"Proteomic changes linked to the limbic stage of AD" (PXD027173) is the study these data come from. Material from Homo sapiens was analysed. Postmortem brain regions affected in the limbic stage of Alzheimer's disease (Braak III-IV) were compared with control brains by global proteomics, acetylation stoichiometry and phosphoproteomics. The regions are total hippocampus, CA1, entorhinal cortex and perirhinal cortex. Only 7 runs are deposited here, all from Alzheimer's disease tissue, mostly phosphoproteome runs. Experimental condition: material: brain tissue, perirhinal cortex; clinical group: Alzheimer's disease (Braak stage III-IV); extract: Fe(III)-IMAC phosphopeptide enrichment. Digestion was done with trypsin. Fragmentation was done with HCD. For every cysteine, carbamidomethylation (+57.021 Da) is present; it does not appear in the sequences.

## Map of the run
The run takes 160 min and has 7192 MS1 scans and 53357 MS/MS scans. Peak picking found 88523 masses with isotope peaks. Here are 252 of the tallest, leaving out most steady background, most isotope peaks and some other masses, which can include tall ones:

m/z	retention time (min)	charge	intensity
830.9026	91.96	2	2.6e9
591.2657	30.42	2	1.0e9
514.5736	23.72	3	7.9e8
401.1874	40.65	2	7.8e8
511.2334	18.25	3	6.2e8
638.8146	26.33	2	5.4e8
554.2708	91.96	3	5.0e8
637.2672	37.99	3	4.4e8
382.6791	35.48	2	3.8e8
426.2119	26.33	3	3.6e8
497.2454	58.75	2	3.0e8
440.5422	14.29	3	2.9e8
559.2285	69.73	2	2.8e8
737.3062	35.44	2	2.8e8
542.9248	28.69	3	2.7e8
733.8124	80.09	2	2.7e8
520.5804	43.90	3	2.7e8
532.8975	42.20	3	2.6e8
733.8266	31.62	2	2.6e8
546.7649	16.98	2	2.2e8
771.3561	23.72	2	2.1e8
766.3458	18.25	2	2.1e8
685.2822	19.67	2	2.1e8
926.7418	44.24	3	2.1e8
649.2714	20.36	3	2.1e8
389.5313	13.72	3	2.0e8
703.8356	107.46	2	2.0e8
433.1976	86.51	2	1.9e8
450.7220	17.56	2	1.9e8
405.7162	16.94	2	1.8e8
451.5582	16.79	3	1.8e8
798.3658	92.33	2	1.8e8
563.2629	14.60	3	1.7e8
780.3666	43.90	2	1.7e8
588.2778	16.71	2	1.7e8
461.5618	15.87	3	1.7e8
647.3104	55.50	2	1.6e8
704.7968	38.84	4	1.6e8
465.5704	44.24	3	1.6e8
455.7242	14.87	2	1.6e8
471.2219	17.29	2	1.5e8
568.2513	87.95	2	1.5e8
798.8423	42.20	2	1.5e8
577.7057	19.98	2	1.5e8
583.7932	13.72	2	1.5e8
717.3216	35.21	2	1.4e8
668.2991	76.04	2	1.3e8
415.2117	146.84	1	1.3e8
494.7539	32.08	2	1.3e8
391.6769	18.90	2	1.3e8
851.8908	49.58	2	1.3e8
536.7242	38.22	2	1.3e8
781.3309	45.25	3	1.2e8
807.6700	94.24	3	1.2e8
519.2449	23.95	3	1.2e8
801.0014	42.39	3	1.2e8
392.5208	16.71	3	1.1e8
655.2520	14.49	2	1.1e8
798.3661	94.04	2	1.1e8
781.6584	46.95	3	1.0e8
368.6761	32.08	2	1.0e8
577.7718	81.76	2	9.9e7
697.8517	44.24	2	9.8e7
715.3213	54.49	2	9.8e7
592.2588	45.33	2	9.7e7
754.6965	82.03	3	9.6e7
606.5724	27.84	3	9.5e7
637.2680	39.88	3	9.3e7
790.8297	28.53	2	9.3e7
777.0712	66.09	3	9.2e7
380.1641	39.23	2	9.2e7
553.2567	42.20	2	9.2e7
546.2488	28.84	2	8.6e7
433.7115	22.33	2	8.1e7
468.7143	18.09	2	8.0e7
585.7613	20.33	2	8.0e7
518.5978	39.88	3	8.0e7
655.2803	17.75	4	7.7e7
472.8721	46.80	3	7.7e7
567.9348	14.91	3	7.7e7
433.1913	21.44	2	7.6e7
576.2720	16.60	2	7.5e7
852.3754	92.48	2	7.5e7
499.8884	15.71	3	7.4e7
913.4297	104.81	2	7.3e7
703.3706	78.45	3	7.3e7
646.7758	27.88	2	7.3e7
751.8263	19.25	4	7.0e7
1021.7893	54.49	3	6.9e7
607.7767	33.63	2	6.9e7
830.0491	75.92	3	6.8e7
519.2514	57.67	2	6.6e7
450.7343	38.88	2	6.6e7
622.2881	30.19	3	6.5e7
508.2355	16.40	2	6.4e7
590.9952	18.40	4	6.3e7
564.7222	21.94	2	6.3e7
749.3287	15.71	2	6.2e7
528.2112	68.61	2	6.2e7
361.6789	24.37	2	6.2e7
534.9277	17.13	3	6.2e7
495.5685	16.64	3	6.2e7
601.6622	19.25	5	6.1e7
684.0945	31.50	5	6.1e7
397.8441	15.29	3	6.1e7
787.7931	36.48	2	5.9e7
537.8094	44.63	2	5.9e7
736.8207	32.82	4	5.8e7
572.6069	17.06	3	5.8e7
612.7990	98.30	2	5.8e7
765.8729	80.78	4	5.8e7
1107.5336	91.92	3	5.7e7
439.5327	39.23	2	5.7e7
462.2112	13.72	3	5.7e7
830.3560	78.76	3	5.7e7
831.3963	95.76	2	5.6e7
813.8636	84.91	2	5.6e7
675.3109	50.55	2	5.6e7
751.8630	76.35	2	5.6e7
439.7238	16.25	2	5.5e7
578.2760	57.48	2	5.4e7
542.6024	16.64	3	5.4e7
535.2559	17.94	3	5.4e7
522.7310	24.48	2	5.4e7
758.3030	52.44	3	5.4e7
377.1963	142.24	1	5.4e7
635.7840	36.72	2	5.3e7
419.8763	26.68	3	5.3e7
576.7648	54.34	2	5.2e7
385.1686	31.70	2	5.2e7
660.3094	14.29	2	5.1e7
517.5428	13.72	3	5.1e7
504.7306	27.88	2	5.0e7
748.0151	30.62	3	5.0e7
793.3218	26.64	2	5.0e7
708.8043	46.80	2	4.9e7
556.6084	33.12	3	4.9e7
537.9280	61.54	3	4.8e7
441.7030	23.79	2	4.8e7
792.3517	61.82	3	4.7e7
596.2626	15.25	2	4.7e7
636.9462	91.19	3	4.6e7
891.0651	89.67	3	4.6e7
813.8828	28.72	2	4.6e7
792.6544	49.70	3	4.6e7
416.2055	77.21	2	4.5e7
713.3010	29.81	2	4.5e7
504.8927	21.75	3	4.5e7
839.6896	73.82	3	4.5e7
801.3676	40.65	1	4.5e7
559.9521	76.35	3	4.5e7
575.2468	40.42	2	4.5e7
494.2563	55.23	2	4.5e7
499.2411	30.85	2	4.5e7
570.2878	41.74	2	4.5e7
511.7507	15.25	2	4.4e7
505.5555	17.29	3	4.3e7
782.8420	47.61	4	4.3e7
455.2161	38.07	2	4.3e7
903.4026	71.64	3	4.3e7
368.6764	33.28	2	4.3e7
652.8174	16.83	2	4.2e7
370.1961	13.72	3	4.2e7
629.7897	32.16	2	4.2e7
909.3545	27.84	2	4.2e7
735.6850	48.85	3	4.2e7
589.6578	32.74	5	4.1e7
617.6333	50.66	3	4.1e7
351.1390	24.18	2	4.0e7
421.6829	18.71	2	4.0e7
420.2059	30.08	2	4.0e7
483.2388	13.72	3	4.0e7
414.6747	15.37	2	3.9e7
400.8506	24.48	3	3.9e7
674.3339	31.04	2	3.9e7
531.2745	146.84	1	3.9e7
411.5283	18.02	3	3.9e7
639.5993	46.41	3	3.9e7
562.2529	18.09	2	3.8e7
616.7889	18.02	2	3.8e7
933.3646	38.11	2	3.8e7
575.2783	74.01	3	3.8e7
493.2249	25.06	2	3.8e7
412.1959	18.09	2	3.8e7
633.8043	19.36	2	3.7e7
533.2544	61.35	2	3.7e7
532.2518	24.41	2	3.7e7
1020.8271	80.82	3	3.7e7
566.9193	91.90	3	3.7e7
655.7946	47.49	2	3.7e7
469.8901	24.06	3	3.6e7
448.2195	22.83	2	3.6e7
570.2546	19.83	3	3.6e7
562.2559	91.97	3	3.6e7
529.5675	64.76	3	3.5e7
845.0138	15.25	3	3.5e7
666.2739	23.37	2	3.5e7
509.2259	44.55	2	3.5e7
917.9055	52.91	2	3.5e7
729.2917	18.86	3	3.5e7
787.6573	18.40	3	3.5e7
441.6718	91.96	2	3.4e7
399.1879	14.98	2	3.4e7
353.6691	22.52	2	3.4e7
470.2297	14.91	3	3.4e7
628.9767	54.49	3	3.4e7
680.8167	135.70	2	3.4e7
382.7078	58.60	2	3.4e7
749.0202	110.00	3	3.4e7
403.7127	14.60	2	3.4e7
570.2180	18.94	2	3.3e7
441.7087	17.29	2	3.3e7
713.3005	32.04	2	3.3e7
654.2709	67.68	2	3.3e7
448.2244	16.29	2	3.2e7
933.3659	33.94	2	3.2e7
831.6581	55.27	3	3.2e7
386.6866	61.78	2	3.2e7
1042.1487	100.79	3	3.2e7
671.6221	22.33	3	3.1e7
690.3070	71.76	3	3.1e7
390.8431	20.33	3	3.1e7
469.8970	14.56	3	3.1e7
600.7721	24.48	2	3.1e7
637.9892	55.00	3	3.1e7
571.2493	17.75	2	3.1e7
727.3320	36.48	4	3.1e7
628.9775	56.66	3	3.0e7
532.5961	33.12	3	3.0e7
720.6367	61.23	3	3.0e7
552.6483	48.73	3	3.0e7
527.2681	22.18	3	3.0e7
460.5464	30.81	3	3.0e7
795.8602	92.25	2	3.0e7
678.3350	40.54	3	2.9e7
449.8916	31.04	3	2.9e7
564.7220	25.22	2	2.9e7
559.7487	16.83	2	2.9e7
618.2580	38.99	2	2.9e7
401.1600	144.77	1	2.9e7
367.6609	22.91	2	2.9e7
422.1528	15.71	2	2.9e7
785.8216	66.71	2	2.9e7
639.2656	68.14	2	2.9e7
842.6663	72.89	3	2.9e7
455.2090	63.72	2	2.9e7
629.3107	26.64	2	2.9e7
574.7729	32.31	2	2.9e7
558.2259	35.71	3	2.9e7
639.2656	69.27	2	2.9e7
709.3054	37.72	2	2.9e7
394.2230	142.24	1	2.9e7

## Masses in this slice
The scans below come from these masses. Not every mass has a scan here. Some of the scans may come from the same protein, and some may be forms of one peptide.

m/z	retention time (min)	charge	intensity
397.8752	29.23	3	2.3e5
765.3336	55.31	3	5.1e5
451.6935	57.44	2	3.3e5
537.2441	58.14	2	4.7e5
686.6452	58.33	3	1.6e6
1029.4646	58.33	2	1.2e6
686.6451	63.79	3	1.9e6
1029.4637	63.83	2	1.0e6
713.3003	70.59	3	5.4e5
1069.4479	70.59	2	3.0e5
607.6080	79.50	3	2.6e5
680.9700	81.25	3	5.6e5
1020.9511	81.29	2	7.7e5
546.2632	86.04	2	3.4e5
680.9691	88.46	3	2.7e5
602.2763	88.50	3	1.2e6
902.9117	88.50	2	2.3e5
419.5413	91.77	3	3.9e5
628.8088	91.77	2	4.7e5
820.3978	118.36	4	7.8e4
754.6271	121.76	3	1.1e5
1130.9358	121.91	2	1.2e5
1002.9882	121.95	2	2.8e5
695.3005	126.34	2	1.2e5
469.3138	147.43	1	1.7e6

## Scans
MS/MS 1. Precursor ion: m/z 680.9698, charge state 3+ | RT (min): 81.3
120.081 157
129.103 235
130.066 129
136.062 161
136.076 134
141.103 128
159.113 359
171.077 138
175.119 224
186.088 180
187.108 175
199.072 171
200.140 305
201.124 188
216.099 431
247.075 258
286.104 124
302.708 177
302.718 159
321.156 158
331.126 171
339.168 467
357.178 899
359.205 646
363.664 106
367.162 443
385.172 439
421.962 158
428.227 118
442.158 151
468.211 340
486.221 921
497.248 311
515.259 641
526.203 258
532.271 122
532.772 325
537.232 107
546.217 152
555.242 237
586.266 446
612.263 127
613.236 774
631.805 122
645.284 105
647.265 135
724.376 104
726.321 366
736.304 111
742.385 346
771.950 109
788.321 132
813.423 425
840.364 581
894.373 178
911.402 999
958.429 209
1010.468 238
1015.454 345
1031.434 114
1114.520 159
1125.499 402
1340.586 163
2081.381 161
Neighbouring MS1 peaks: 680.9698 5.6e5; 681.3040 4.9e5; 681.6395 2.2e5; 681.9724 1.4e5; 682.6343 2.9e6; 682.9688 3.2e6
Possible peptides:
#1 (pyro)-QSSVTSQSQDVANLSS(ph)PSR, 0.99
Annotated peaks: y1+ (175.12), y3+ (359.21), y4+ (526.20), y5+ (613.24), y6+ (726.32), y6++ (363.66), y7+ (840.36), y8+ (911.40), y9+ (1010.47), y10+ (1125.50), y12+ (1340.59), b2+ (199.07), b3+ (286.10), b4+ (385.17), b5+ (486.22), b10+ (1031.43), y4-H3PO4+ (428.23), y5-H3PO4+ (515.26), y7-H3PO4+ (742.39), y8-H3PO4+ (813.42), y8-NH3+ (894.37), b4-H2O+ (367.16), b5-H2O+ (468.21), b6-H2O+ (555.24), a2+ (171.08), a4+ (357.18), int(SV-CO) (159.11), int(AN) (186.09), int(SV) (187.11), int(VT) (201.12), int(SQ) (216.10), int(SQD) (331.13)

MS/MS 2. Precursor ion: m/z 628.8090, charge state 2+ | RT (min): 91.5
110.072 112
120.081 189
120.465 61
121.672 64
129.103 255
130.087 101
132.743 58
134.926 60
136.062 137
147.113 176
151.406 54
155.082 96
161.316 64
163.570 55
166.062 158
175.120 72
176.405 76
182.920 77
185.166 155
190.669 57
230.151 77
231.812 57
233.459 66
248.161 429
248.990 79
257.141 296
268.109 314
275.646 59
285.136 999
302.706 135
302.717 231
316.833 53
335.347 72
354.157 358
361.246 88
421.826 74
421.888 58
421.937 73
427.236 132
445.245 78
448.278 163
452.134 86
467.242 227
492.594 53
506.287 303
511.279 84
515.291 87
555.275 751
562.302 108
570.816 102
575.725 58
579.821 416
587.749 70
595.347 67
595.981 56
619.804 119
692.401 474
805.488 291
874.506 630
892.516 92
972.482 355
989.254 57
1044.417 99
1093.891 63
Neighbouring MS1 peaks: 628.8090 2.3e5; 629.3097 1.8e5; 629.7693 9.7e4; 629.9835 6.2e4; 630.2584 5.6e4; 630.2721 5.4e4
Possible peptides:
#1 FHS(ph)LPFSLTK, 0.99
Annotated peaks: y1+ (147.11), y2+ (248.16), y3+ (361.25), y4+ (448.28), y5+ (595.35), y6+ (692.40), y7+ (805.49), y8+ (972.48), y9++ (555.28), b2+ (285.14), b3+ (452.13), y1-H2O+ (129.10), y1-NH3+ (130.09), y2-H2O+ (230.15), y8-H3PO4+ (874.51), y9-H3PO4++ (506.29), b3-H3PO4+ (354.16), b4-H3PO4+ (467.24), a2+ (257.14), prec-H3PO4++ (579.82), prec-H2O++ (619.80), int(LPFS) (445.25), imm H (110.07), imm F (120.08)

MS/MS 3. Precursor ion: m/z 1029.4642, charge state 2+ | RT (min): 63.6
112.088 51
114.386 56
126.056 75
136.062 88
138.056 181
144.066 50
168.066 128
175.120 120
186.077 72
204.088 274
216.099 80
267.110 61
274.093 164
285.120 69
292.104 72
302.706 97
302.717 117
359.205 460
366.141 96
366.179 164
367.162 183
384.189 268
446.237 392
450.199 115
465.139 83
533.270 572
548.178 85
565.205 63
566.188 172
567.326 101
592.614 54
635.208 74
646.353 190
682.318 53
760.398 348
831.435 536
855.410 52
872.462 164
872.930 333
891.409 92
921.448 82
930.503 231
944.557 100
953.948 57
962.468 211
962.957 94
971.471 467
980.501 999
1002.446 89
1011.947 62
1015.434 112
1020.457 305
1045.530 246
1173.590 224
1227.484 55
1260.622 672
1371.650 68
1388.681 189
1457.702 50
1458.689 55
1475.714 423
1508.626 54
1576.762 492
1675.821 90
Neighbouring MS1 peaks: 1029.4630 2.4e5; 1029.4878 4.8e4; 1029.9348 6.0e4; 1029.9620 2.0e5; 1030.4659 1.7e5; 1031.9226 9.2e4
Relative to scan 1, the neutral mass is about 17.03 Da heavier. Shared peaks include that scan's y1+ and y3+. Shifted by that mass: that scan's b2+ to 216.10.
Possible peptides:
#1 QSS(ph)VTSQSQDVANLSSPSR, 0.95
#2 QS(ph)SVTSQSQDVANLSSPSR, 0.05
These differ only in where the modification sits.
Annotated peaks under the best match: y1+ (175.12), y3+ (359.21), y4+ (446.24), y5+ (533.27), y6+ (646.35), y7+ (760.40), y8+ (831.44), y9+ (930.50), y10+ (1045.53), y11+ (1173.59), y12+ (1260.62), y13+ (1388.68), y14+ (1475.71), y15+ (1576.76), y16+ (1675.82), b2+ (216.10), b11+ (1227.48), y13-NH3+ (1371.65), y14-H2O+ (1457.70), y14-NH3+ (1458.69), y17-H3PO4++ (872.93), b3-H3PO4+ (285.12), b4-H3PO4+ (384.19), b4-NH3+ (465.14), b5-H2O+ (565.21), b5-NH3+ (566.19), b14-NH3+ (1508.63), prec-H2O++ (1020.46), imm R-NH3 (112.09)

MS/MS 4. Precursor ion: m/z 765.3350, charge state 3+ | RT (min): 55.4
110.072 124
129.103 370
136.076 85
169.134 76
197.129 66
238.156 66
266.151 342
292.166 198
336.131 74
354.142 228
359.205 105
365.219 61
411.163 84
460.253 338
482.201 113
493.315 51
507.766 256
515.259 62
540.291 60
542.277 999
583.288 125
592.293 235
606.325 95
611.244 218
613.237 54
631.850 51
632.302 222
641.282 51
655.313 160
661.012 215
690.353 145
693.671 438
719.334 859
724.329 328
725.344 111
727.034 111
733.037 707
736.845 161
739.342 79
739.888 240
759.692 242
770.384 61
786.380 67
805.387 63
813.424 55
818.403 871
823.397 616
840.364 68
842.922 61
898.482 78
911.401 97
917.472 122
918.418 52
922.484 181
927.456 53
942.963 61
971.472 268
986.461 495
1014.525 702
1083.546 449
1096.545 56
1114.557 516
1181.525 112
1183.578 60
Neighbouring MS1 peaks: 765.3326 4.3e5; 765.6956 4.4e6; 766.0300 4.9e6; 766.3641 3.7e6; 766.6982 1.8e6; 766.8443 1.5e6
Possible peptides:
#1 RQSS(ph)VTSQSQDVANLSS(ph)PSR, 0.15
#2 RQS(ph)SVTSQSQDVANLSS(ph)PSR, 0.10
#3 RQSS(ph)VTSQSQDVANLS(ph)SPSR, 0.10
#4 RQSSVTS(ph)QSQDVANLSS(ph)PSR, 0.10
#5 something else, 0.55
These differ only in where the modification sits.
Annotated peaks under the best match: y3+ (359.21), y5+ (613.24), y7+ (840.36), y8+ (911.40), y5-H3PO4+ (515.26), y8-H3PO4+ (813.42), b5-H3PO4+ (540.29)

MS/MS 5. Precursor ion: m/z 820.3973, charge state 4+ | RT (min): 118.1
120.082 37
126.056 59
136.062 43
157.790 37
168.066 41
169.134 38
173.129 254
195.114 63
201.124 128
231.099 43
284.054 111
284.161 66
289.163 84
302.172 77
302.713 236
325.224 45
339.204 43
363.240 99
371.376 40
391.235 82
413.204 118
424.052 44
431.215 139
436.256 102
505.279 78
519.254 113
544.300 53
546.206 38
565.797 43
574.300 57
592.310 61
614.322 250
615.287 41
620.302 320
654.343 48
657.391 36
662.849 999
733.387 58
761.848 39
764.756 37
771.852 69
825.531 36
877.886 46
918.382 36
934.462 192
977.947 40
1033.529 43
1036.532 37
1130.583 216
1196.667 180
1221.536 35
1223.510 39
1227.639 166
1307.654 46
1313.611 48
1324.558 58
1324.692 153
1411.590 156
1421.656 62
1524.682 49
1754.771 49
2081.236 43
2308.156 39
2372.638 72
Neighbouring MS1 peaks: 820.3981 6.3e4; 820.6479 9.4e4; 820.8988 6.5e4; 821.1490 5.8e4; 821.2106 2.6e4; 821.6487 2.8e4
Possible peptides:
#1 SLTEISTDFDRSS(ph)PPLQPPPVNSLTTENR, 0.60
#2 SLTEISTDFDRS(ph)SPPLQPPPVNSLTTENR, 0.15
#3 SLTEIS(ph)TDFDRSSPPLQPPPVNSLTTENR, 0.15
#4 SLTEIST(ph)DFDRSSPPLQPPPVNSLTTENR, 0.05
These differ only in where the modification sits.
Annotated peaks under the best match: y2+ (289.16), y4+ (519.25), y5+ (620.30), y6+ (733.39), y8+ (934.46), y9+ (1033.53), y10+ (1130.58), y10++ (565.80), y11+ (1227.64), y11++ (614.32), y12+ (1324.69), y12++ (662.85), b2+ (201.12), b3+ (302.17), b4+ (431.22), b5+ (544.30), b17++ (977.95), y12-NH3+ (1307.65), b3-H2O+ (284.16), b4-H2O+ (413.20), b13-H3PO4+ (1421.66), a2+ (173.13), int(PP) (195.11), int(TE) (231.10), int(PLQ) (339.20), int(PPPV) (391.24), int(PPLQ) (436.26), int(PPPVN) (505.28), int(PPPVNS) (592.31), imm F (120.08)

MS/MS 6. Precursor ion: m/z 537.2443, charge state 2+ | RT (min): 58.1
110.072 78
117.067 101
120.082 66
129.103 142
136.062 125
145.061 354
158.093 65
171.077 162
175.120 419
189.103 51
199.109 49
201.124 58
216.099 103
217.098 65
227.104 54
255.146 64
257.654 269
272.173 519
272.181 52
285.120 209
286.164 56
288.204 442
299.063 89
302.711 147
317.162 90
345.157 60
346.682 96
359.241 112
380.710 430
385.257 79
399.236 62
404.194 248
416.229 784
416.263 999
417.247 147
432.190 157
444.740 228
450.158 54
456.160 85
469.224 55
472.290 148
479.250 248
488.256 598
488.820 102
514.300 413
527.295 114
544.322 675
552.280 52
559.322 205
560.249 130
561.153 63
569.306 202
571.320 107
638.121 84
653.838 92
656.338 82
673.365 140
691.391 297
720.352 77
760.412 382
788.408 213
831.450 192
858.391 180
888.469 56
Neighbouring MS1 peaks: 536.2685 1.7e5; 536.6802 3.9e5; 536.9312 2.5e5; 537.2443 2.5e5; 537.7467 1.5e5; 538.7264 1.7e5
Possible peptides:
#1 SGAS(ph)FQGALR, 0.99
Annotated peaks: y1+ (175.12), y2+ (288.20), y3+ (359.24), y4+ (416.26), y5+ (544.32), y6+ (691.39), y7+ (858.39), b2+ (145.06), b3+ (216.10), y1-NH3+ (158.09), y4-NH3+ (399.24), y5-NH3+ (527.30), y7-H3PO4+ (760.41), y7-H3PO4++ (380.71), y8-H3PO4+ (831.45), y8-H3PO4++ (416.23), y9-H3PO4+ (888.47), y9-H3PO4++ (444.74), b4-H3PO4+ (285.12), b5-H3PO4+ (432.19), b6-H3PO4+ (560.25), a2+ (117.07), prec-H3PO4++ (488.26), int(FQGA) (404.19), imm F (120.08)

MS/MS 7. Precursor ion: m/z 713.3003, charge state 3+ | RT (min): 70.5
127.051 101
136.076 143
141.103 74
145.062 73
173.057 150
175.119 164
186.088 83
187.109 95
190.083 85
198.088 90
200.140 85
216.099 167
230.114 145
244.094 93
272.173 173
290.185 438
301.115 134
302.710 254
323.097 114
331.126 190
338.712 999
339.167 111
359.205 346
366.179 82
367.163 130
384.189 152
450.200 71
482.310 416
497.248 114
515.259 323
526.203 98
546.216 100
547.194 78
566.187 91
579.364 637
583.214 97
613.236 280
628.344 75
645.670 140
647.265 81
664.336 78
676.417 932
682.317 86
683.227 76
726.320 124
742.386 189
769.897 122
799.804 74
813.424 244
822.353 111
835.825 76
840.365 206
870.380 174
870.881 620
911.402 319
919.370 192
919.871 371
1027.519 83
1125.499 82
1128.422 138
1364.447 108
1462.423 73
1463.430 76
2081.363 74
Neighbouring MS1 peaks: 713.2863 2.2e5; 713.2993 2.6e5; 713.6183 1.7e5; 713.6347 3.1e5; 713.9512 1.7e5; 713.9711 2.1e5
Compared with scan 3, the neutral mass is about 79.97 Da heavier. The peaks in common include scan 3's b2+, y1+ and y3+. Moved by the same mass: scan 3's y4+ to 526.20, y5+ to 613.24, y6+ to 726.32, y7+ to 840.37, y8+ to 911.40.
Possible peptides:
#1 QSS(ph)VTSQSQDVANLSS(ph)PSR, 0.80
#2 QS(ph)SVTSQSQDVANLSS(ph)PSR, 0.10
These differ only in where the modification sits.
Annotated peaks under the best match: y1+ (175.12), y3+ (359.21), y4+ (526.20), y5+ (613.24), y6+ (726.32), y7+ (840.37), y8+ (911.40), y10+ (1125.50), b2+ (216.10), b5+ (583.21), b10+ (1128.42), y5-H3PO4+ (515.26), y6-H3PO4+ (628.34), y7-H3PO4+ (742.39), y7-H2O+ (822.35), y8-H3PO4+ (813.42), y10-H3PO4+ (1027.52), b2-H2O+ (198.09), b4-H3PO4+ (384.19), b5-NH3+ (566.19), int(SQD) (331.13)

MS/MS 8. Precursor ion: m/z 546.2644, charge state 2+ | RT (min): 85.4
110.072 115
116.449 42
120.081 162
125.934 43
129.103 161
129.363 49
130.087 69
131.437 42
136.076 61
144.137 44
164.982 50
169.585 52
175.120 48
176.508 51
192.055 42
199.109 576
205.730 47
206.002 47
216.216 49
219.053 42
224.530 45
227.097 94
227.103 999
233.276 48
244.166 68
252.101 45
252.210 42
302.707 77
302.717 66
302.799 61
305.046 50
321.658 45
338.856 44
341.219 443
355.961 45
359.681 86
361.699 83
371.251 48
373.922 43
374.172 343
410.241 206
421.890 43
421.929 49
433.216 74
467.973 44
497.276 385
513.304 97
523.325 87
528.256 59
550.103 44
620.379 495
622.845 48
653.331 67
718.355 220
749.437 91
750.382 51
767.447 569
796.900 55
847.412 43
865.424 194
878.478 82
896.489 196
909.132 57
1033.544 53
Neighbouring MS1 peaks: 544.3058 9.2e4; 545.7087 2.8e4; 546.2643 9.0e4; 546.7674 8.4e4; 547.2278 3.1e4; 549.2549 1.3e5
Possible peptides: unidentified

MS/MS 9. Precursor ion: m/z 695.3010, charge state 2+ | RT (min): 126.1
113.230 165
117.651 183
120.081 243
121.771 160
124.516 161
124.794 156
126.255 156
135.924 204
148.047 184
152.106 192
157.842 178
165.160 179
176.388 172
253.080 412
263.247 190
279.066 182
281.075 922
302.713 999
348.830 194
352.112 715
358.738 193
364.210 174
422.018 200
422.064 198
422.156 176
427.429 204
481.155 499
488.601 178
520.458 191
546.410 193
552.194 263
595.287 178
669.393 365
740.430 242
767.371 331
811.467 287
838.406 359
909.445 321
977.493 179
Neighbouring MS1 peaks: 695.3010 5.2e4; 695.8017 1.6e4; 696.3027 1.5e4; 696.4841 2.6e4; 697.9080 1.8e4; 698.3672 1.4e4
Possible peptides:
#1 SDYDRGRT(ph)PSR, 0.35
#2 SDYDRGRTPS(ph)R, 0.20
#3 S(ph)DYDRGRTPSR, 0.05
#4 something else, 0.40
These differ only in where the modification sits.
Annotated peaks under the best match: y7+ (909.45), b4+ (481.16), y7-H3PO4+ (811.47)

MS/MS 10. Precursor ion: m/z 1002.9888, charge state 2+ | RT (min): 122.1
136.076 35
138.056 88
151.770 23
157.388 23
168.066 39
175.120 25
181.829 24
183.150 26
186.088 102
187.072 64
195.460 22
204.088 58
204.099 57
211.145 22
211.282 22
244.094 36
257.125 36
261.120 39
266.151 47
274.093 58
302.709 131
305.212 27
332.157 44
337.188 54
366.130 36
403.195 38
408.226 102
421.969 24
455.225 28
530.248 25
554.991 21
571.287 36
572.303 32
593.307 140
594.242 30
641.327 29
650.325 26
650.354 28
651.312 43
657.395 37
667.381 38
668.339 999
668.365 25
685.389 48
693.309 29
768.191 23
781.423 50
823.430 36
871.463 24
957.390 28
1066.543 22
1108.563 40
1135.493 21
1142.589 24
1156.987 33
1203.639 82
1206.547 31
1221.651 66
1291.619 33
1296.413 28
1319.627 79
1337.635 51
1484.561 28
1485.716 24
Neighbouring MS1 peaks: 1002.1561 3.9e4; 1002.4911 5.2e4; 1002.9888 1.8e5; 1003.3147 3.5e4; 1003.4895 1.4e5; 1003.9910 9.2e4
Possible peptides:
#1 VSLSNALSS(ph)PTSLPPAAAGQG, 0.80
#2 VSLSNALS(ph)SPTSLPPAAAGQG, 0.15
These differ only in where the modification sits.
Annotated peaks under the best match: y2+ (204.10), y3+ (261.12), y4+ (332.16), y5+ (403.20), y7+ (571.29), y8+ (668.34), y9+ (781.42), b6+ (572.30), b7+ (685.39), b13+ (1337.64), y2-H2O+ (186.09), y2-NH3+ (187.07), y3-NH3+ (244.09), y8-NH3+ (651.31), b7-H2O+ (667.38), b7-NH3+ (668.37), b12-H2O+ (1206.55), b13-H2O+ (1319.63), a7+ (657.40), int(LP-CO) (183.15), int(LP) (211.15), int(AGQ) (257.13), int(PPA) (266.15), int(PPAA) (337.19), int(PPAAA) (408.23)

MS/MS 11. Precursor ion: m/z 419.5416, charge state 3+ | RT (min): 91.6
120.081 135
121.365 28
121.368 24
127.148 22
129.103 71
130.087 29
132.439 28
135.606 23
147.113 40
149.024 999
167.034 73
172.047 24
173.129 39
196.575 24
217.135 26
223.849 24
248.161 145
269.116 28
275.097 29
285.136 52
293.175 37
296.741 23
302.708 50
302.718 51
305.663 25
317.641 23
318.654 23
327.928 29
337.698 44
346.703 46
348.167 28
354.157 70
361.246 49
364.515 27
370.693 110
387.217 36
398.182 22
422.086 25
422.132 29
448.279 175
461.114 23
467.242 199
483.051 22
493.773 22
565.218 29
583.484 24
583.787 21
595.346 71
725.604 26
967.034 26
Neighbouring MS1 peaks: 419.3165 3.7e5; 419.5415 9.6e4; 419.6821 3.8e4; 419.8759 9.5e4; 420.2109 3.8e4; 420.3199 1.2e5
The same neutral mass as scan 2, in a different charge state and at about the same time. Recurring here: that scan's b2+, y1+, y2+, y3+, y4+ and y5+.
Possible peptides:
#1 FHS(ph)LPFSLTK, 0.99
Annotated peaks: y1+ (147.11), y2+ (248.16), y3+ (361.25), y4+ (448.28), y5+ (595.35), y6++ (346.70), b2+ (285.14), b4+ (565.22), y1-H2O+ (129.10), y1-NH3+ (130.09), y6-H2O++ (337.70), b3-H3PO4+ (354.16), b4-H3PO4+ (467.24), imm F (120.08)

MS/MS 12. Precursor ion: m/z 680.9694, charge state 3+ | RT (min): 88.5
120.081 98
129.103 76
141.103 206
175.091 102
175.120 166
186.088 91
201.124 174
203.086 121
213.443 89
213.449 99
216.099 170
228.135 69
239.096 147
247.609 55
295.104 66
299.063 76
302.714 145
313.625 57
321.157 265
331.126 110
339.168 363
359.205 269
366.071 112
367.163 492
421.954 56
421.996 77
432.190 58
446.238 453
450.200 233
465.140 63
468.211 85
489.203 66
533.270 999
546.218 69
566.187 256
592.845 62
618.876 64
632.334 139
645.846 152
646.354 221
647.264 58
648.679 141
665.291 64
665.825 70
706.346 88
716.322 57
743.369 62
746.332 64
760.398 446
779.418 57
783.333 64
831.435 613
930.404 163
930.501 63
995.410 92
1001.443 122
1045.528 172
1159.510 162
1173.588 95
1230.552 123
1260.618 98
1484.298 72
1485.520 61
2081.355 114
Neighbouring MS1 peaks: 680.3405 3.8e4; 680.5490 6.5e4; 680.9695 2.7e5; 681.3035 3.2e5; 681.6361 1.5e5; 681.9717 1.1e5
Against scan 3, the neutral mass is about 17.03 Da lighter. Recurring here: that scan's y5+, y6+, y7+, y8+, y9+, y10+, y11+ and y12+.
Possible peptides:
#1 (pyro)-QS(ph)SVTSQSQDVANLSSPSR, 0.60
#2 (pyro)-QSS(ph)VTSQSQDVANLSSPSR, 0.35
These differ only in where the modification sits.
Annotated peaks under the best match: y1+ (175.12), y3+ (359.21), y4+ (446.24), y5+ (533.27), y6+ (646.35), y7+ (760.40), y8+ (831.44), y9+ (930.50), y10+ (1045.53), y11+ (1173.59), y12+ (1260.62), b3+ (366.07), b4+ (465.14), b5+ (566.19), y7-NH3+ (743.37), b4-H3PO4+ (367.16), b5-H3PO4+ (468.21), int(AN) (186.09), int(VT) (201.12), int(SQ) (216.10), int(NL) (228.14), int(SQD) (331.13)

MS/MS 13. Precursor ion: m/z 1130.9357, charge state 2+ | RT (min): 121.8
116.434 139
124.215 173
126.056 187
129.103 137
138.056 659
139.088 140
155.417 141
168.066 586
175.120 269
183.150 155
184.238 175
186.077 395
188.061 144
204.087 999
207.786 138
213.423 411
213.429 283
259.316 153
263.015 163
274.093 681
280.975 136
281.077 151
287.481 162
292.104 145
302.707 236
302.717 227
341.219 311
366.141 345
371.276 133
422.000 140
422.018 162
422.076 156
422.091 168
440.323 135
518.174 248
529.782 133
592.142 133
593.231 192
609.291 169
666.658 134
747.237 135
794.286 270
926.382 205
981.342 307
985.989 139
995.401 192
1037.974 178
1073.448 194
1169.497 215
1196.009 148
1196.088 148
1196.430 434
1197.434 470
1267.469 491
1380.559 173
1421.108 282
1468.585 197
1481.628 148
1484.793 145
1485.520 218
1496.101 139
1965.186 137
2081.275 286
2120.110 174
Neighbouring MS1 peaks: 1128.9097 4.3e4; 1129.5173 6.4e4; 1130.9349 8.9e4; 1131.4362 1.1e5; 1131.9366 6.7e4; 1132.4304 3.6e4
Possible peptides:
#1 SGEEDFESLASQFSDCS(ph)SAK, 0.45
#2 SGEEDFESLASQFSDCSS(ph)AK, 0.45
These differ only in where the modification sits.
Annotated peaks under the best match: y6+ (747.24), y8+ (981.34), y10+ (1196.43), y11+ (1267.47), y12+ (1380.56), b5+ (518.17), b7+ (794.29), y1-H2O+ (129.10), y11-H3PO4+ (1169.50), y10+ isotope (1197.43)

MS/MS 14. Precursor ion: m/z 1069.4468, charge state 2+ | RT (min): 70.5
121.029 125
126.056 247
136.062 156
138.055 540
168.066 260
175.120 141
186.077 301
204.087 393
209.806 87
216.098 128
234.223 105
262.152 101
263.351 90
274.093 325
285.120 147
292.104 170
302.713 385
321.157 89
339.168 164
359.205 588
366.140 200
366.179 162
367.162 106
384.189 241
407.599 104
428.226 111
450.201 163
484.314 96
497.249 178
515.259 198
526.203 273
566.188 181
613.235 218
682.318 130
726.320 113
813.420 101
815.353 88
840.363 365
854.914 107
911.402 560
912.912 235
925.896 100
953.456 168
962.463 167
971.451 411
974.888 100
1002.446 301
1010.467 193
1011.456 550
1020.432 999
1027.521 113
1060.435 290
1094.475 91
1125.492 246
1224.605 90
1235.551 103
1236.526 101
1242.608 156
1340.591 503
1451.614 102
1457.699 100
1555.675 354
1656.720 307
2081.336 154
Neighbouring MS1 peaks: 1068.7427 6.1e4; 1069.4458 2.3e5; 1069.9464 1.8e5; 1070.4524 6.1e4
Relative to scan 3, the neutral mass is about 79.97 Da heavier. Shared peaks include scan 3's b2+, y1+ and y3+. Shifted by that mass: that scan's y4+ to 526.20, y5+ to 613.24, y6+ to 726.32, y7+ to 840.36, y8+ to 911.40.
Possible peptides:
#1 QSS(ph)VTSQSQDVANLSS(ph)PSR, 0.95
Annotated peaks: y1+ (175.12), y2+ (262.15), y3+ (359.21), y4+ (526.20), y5+ (613.24), y6+ (726.32), y7+ (840.36), y8+ (911.40), y9+ (1010.47), y10+ (1125.49), y12+ (1340.59), y14+ (1555.68), y15+ (1656.72), b2+ (216.10), y4-H3PO4+ (428.23), y5-H3PO4+ (515.26), y8-H3PO4+ (813.42), y10-H3PO4+ (1027.52), y11-H2O+ (1235.55), y11-NH3+ (1236.53), y12-H3PO4+ (1242.61), y13-NH3+ (1451.61), y14-H3PO4+ (1457.70), y17-H3PO4++ (912.91), b3-H3PO4+ (285.12), b4-H3PO4+ (384.19), b5-NH3+ (566.19), prec-H2O++ (1060.44)

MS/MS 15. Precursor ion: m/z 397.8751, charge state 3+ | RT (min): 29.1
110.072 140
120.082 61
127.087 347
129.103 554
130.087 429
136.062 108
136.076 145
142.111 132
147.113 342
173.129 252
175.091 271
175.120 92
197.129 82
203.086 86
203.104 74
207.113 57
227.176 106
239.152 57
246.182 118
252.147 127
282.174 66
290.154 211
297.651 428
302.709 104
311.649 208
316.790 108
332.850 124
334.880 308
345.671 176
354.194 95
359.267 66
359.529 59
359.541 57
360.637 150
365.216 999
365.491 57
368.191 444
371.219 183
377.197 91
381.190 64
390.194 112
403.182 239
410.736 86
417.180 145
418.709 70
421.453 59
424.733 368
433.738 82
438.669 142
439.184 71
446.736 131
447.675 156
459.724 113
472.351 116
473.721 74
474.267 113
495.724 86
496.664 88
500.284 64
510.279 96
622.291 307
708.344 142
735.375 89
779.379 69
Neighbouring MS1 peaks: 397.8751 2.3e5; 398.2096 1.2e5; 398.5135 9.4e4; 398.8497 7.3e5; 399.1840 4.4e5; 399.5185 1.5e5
Possible peptides:
#1 VRCS(ph)HLLVK, 0.98
Annotated peaks: y1+ (147.11), y2+ (246.18), y3+ (359.27), y4+ (472.35), b5++ (360.64), b6++ (417.18), b7++ (473.72), y1-H2O+ (129.10), y1-NH3+ (130.09), y7-H2O++ (459.72), b2-NH3+ (239.15), b5-H3PO4+ (622.29), b5-H3PO4++ (311.65), b6-H3PO4+ (735.38), b6-H3PO4++ (368.19), b7-H3PO4++ (424.73), b8-H3PO4++ (474.27), prec-H3PO4+++ (365.22), int(LL) (227.18), imm H (110.07)

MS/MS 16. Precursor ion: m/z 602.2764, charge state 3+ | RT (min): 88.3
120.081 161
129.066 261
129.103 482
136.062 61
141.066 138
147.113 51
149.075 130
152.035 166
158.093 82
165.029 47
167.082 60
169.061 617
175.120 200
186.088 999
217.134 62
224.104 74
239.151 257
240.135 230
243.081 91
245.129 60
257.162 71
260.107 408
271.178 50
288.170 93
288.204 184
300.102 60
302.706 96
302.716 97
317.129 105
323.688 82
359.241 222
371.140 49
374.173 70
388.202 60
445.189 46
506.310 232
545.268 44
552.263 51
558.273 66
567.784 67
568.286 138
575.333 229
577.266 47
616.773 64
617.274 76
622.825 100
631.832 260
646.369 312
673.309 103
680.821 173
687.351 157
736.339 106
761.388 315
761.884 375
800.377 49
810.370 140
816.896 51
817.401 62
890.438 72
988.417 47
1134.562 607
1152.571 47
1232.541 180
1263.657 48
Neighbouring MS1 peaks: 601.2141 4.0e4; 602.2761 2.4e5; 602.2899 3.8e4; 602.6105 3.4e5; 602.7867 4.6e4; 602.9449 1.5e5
Possible peptides:
#1 GQMQKPFEDAS(ph)FALR, 0.99
Annotated peaks: y1+ (175.12), y2+ (288.20), y3+ (359.24), y4+ (506.31), y5+ (673.31), y8+ (988.42), y10+ (1232.54), y10++ (616.77), y11++ (680.82), y13++ (810.37), b2+ (186.09), b3+ (317.13), b4+ (445.19), b7+ (817.40), y2-NH3+ (271.18), y5-H3PO4+ (575.33), y5-H3PO4++ (288.17), y6-H3PO4+ (646.37), y6-H3PO4++ (323.69), y8-H3PO4+ (890.44), y10-H3PO4+ (1134.56), y10-H3PO4++ (567.78), y11-H3PO4++ (631.83), y12-NH3++ (736.34), b2-NH3+ (169.06), b3-NH3+ (300.10), b7-NH3+ (800.38), a2+ (158.09), int(PF-CO) (217.13), int(PF) (245.13), int(QK) (257.16), int(QM) (260.11), int(PFE) (374.17), int(MQK) (388.20), imm F (120.08), y10++ isotope (617.27)

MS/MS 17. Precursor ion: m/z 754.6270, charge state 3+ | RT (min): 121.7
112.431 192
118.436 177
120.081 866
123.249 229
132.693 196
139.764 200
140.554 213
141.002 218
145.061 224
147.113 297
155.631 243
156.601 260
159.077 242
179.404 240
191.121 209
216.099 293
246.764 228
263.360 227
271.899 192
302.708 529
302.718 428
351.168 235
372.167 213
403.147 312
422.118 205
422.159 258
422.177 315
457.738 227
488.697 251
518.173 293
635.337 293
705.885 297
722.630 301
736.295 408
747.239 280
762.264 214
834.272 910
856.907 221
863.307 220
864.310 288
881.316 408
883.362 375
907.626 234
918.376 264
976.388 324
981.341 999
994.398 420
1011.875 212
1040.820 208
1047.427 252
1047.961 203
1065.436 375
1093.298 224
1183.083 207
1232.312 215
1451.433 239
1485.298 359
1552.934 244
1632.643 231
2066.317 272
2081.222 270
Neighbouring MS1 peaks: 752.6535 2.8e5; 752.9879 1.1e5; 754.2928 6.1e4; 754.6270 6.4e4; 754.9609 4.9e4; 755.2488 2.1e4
Possible peptides:
#1 SGEEDFESLASQFSDCSS(ph)AK at M+1, 0.50
#2 SGEEDFESLASQFSDCS(ph)SAK at M+1, 0.45
These differ only in where the modification sits.
Annotated peaks under the best match: y1+ (147.11), y6+ (747.24), y7+ (834.27), y8+ (981.34), b2+ (145.06), b4+ (403.15), b5+ (518.17), b8+ (881.32), b9+ (994.40), b10+ (1065.44), y7-H3PO4+ (736.30), y8-H3PO4+ (883.36), b8-H2O+ (863.31), b9-H2O+ (976.39), b10-H2O+ (1047.43), imm F (120.08), b8-H2O+ isotope (864.31)

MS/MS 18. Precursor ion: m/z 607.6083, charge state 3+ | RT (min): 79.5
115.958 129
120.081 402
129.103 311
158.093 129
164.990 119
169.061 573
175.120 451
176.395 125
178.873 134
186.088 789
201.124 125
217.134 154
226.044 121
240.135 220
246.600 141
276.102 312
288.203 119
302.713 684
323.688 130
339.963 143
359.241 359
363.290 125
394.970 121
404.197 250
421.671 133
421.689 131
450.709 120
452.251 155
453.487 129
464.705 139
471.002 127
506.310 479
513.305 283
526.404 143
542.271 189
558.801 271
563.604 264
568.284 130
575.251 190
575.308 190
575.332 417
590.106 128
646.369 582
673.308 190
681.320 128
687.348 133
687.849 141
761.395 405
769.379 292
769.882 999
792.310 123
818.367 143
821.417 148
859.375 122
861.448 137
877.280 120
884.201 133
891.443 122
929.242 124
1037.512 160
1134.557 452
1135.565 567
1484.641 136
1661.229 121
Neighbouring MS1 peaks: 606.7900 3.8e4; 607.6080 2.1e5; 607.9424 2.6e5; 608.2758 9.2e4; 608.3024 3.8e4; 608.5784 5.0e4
Against scan 16, this peptide measures about 16.00 Da heavier. The peaks in common include scan 16's b2+, y1+, y2+, y3+, y4+ and y5+. Moved by the same mass, divided by the ion's charge: scan 16's y13++ to 818.37.
Possible peptides:
#1 GQM(ox)QKPFEDAS(ph)FALR, 0.99
Annotated peaks: y1+ (175.12), y2+ (288.20), y3+ (359.24), y4+ (506.31), y5+ (673.31), y7+ (859.38), y13++ (818.37), b2+ (186.09), y5-H3PO4+ (575.33), y6-H3PO4+ (646.37), y6-H3PO4++ (323.69), y7-H3PO4+ (761.40), y9-H3PO4+ (1037.51), y10-H3PO4+ (1134.56), y13-H3PO4++ (769.38), b2-NH3+ (169.06), a2+ (158.09), int(QM(ox)) (276.10), int(M(ox)QK) (404.20), imm F (120.08), y10-H3PO4+ isotope (1135.57)

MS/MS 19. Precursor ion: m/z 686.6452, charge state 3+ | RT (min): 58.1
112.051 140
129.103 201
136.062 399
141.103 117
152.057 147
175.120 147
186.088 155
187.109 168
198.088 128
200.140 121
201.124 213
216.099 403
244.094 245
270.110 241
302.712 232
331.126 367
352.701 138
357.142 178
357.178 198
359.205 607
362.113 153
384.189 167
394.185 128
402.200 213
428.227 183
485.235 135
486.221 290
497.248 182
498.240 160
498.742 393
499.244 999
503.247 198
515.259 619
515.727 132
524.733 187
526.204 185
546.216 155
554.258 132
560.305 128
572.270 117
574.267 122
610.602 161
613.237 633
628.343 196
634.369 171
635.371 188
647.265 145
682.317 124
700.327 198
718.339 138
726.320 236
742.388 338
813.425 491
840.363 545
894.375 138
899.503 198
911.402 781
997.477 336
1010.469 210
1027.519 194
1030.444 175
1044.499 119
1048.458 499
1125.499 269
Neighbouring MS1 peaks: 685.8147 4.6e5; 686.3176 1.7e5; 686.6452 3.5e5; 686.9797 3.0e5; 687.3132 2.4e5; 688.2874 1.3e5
The same neutral mass as scan 3, in a different charge state, but 5 min earlier. A modification may sit on another residue here, which would move the fragments between the two sites. Recurring here: that scan's b2+, y1+ and y3+.
Possible peptides:
#1 QSSVTSQSQDVANLSS(ph)PSR, 0.98
Annotated peaks: y1+ (175.12), y3+ (359.21), y4+ (526.20), y5+ (613.24), y6+ (726.32), y7+ (840.36), y8+ (911.40), y9+ (1010.47), y10+ (1125.50), b2+ (216.10), b4+ (402.20), b5+ (503.25), b7+ (718.34), b10+ (1048.46), y4-H3PO4+ (428.23), y5-H3PO4+ (515.26), y6-H3PO4+ (628.34), y7-H3PO4+ (742.39), y8-H3PO4+ (813.43), y8-NH3+ (894.38), y10-H3PO4+ (1027.52), b2-H2O+ (198.09), b4-H2O+ (384.19), b5-H2O+ (485.24), b5-NH3+ (486.22), b6-H2O+ (572.27), b7-H2O+ (700.33), b10-H2O+ (1030.44), int(AN) (186.09), int(SV) (187.11), int(VT) (201.12), int(QD) (244.09), int(SQD) (331.13)

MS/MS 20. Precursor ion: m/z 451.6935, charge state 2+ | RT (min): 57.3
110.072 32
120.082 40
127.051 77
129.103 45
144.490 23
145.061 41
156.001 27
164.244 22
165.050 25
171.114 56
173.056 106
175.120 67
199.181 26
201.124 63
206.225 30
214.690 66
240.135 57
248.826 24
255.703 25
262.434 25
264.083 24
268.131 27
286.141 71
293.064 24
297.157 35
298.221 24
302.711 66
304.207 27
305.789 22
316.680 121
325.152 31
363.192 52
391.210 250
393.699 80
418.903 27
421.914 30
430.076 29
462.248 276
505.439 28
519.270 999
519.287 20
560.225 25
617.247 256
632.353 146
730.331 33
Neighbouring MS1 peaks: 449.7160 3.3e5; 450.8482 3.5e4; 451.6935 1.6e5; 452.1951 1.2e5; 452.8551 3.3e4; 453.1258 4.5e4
Possible peptides:
#1 GDLGAFS(ph)R, 0.99
Annotated peaks: y1+ (175.12), y4+ (560.23), y5+ (617.25), y6+ (730.33), b2+ (173.06), b3+ (286.14), y3-H3PO4+ (391.21), y4-H3PO4+ (462.25), y5-H3PO4+ (519.27), y6-H3PO4+ (632.35), y6-H3PO4++ (316.68), b3-H2O+ (268.13), b4-H2O+ (325.15), a2+ (145.06), int(LG) (171.11), imm F (120.08)

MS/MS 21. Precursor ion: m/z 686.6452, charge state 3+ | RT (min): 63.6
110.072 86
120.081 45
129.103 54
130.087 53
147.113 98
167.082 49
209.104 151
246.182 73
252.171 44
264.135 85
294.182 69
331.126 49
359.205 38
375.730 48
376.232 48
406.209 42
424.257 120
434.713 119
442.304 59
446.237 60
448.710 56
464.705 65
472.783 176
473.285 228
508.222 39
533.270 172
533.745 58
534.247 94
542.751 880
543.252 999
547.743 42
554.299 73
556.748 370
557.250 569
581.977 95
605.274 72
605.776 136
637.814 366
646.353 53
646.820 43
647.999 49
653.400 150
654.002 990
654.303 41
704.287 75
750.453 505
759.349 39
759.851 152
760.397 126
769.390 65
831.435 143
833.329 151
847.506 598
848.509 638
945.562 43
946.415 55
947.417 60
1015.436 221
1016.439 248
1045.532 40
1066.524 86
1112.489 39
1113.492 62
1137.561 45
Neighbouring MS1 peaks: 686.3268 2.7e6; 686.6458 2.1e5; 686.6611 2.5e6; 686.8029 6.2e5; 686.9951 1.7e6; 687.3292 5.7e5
Possible peptides:
#1 QSS(ph)VTSQSQDVANLSSPSR, 0.25
#2 QSSVT(ph)SQSQDVANLSSPSR, 0.20
#3 QSSVTS(ph)QSQDVANLSSPSR, 0.20
#4 QS(ph)SVTSQSQDVANLSSPSR, 0.20
#5 something else, 0.15
These differ only in where the modification sits.
Annotated peaks under the best match: y3+ (359.21), y4+ (446.24), y5+ (533.27), y6+ (646.35), y7+ (760.40), y8+ (831.44), y10+ (1045.53)

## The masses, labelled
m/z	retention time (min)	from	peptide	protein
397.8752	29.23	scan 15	VRCS(ph)HLLVK	PIN1
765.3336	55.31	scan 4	RQSS(ph)VTSQSQDVANLSS(ph)PSR (only a guess)	ATP2B2 (or a close relative), if the peptide is right
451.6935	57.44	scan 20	GDLGAFS(ph)R	PIN1
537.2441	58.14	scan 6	SGAS(ph)FQGALR	ATP2B2 (or a close relative)
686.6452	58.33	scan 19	QSSVTSQSQDVANLSS(ph)PSR	ATP2B2 (or a close relative)
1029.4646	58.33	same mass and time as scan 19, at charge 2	QSSVTSQSQDVANLSS(ph)PSR	ATP2B2 (or a close relative)
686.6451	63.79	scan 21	QSS(ph)VTSQSQDVANLSSPSR (only a guess)	ATP2B2 (or a close relative), if the peptide is right
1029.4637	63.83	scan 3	QSS(ph)VTSQSQDVANLSSPSR (site uncertain)	ATP2B2 (or a close relative)
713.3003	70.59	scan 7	QSS(ph)VTSQSQDVANLSS(ph)PSR (site uncertain)	ATP2B2 (or a close relative)
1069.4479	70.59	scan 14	QSS(ph)VTSQSQDVANLSS(ph)PSR	ATP2B2 (or a close relative)
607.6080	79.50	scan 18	GQM(ox)QKPFEDAS(ph)FALR	PIN1
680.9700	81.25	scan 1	(pyro)-QSSVTSQSQDVANLSS(ph)PSR	ATP2B2 (or a close relative)
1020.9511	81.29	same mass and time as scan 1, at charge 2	(pyro)-QSSVTSQSQDVANLSS(ph)PSR	ATP2B2 (or a close relative)
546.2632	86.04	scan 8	no label	-
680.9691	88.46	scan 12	(pyro)-QS(ph)SVTSQSQDVANLSSPSR (site uncertain)	ATP2B2 (or a close relative)
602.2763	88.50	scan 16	GQMQKPFEDAS(ph)FALR	PIN1
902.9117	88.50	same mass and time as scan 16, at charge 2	GQMQKPFEDAS(ph)FALR	PIN1
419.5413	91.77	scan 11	FHS(ph)LPFSLTK	CYLD
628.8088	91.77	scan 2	FHS(ph)LPFSLTK	CYLD
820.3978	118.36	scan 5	SLTEISTDFDRSS(ph)PPLQPPPVNSLTTENR (site uncertain)	CYLD
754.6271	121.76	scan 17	SGEEDFESLASQFSDCSS(ph)AK at M+1 (site uncertain)	PIN1
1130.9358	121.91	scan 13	SGEEDFESLASQFSDCS(ph)SAK (site uncertain)	PIN1
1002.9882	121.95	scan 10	VSLSNALSS(ph)PTSLPPAAAGQG (site uncertain)	ATP2B2 (or a close relative)
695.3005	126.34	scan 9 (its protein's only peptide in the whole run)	SDYDRGRT(ph)PSR (only a guess)	DROSHA, if the peptide is right (rests on one peptide)
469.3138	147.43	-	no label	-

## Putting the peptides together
- Scans 1, 3, 6, 7, 10, 12, 14 and 19: 3 peptides of Isoform WA of Plasma membrane calcium-transporting ATPase 2 (ATP2B2, Q01814-2). These scans cover residues 1149-1158 and 1160-1199 of its 1199 residues. Each could also come from a close relative. Scans 4 and 21 may belong here too.
- Scans 2, 5 and 11: 2 peptides of Ubiquitin carboxyl-terminal hydrolase CYLD (CYLD, Q9NQC7). These scans cover residues 387-425 of its 956 residues.
- Scans 13, 15, 16, 17, 18 and 20: 4 peptides of Peptidyl-prolyl cis-trans isomerase NIMA-interacting 1 (PIN1, Q13526). These scans cover residues 55-63, 98-117 and 120-142 of its 163 residues.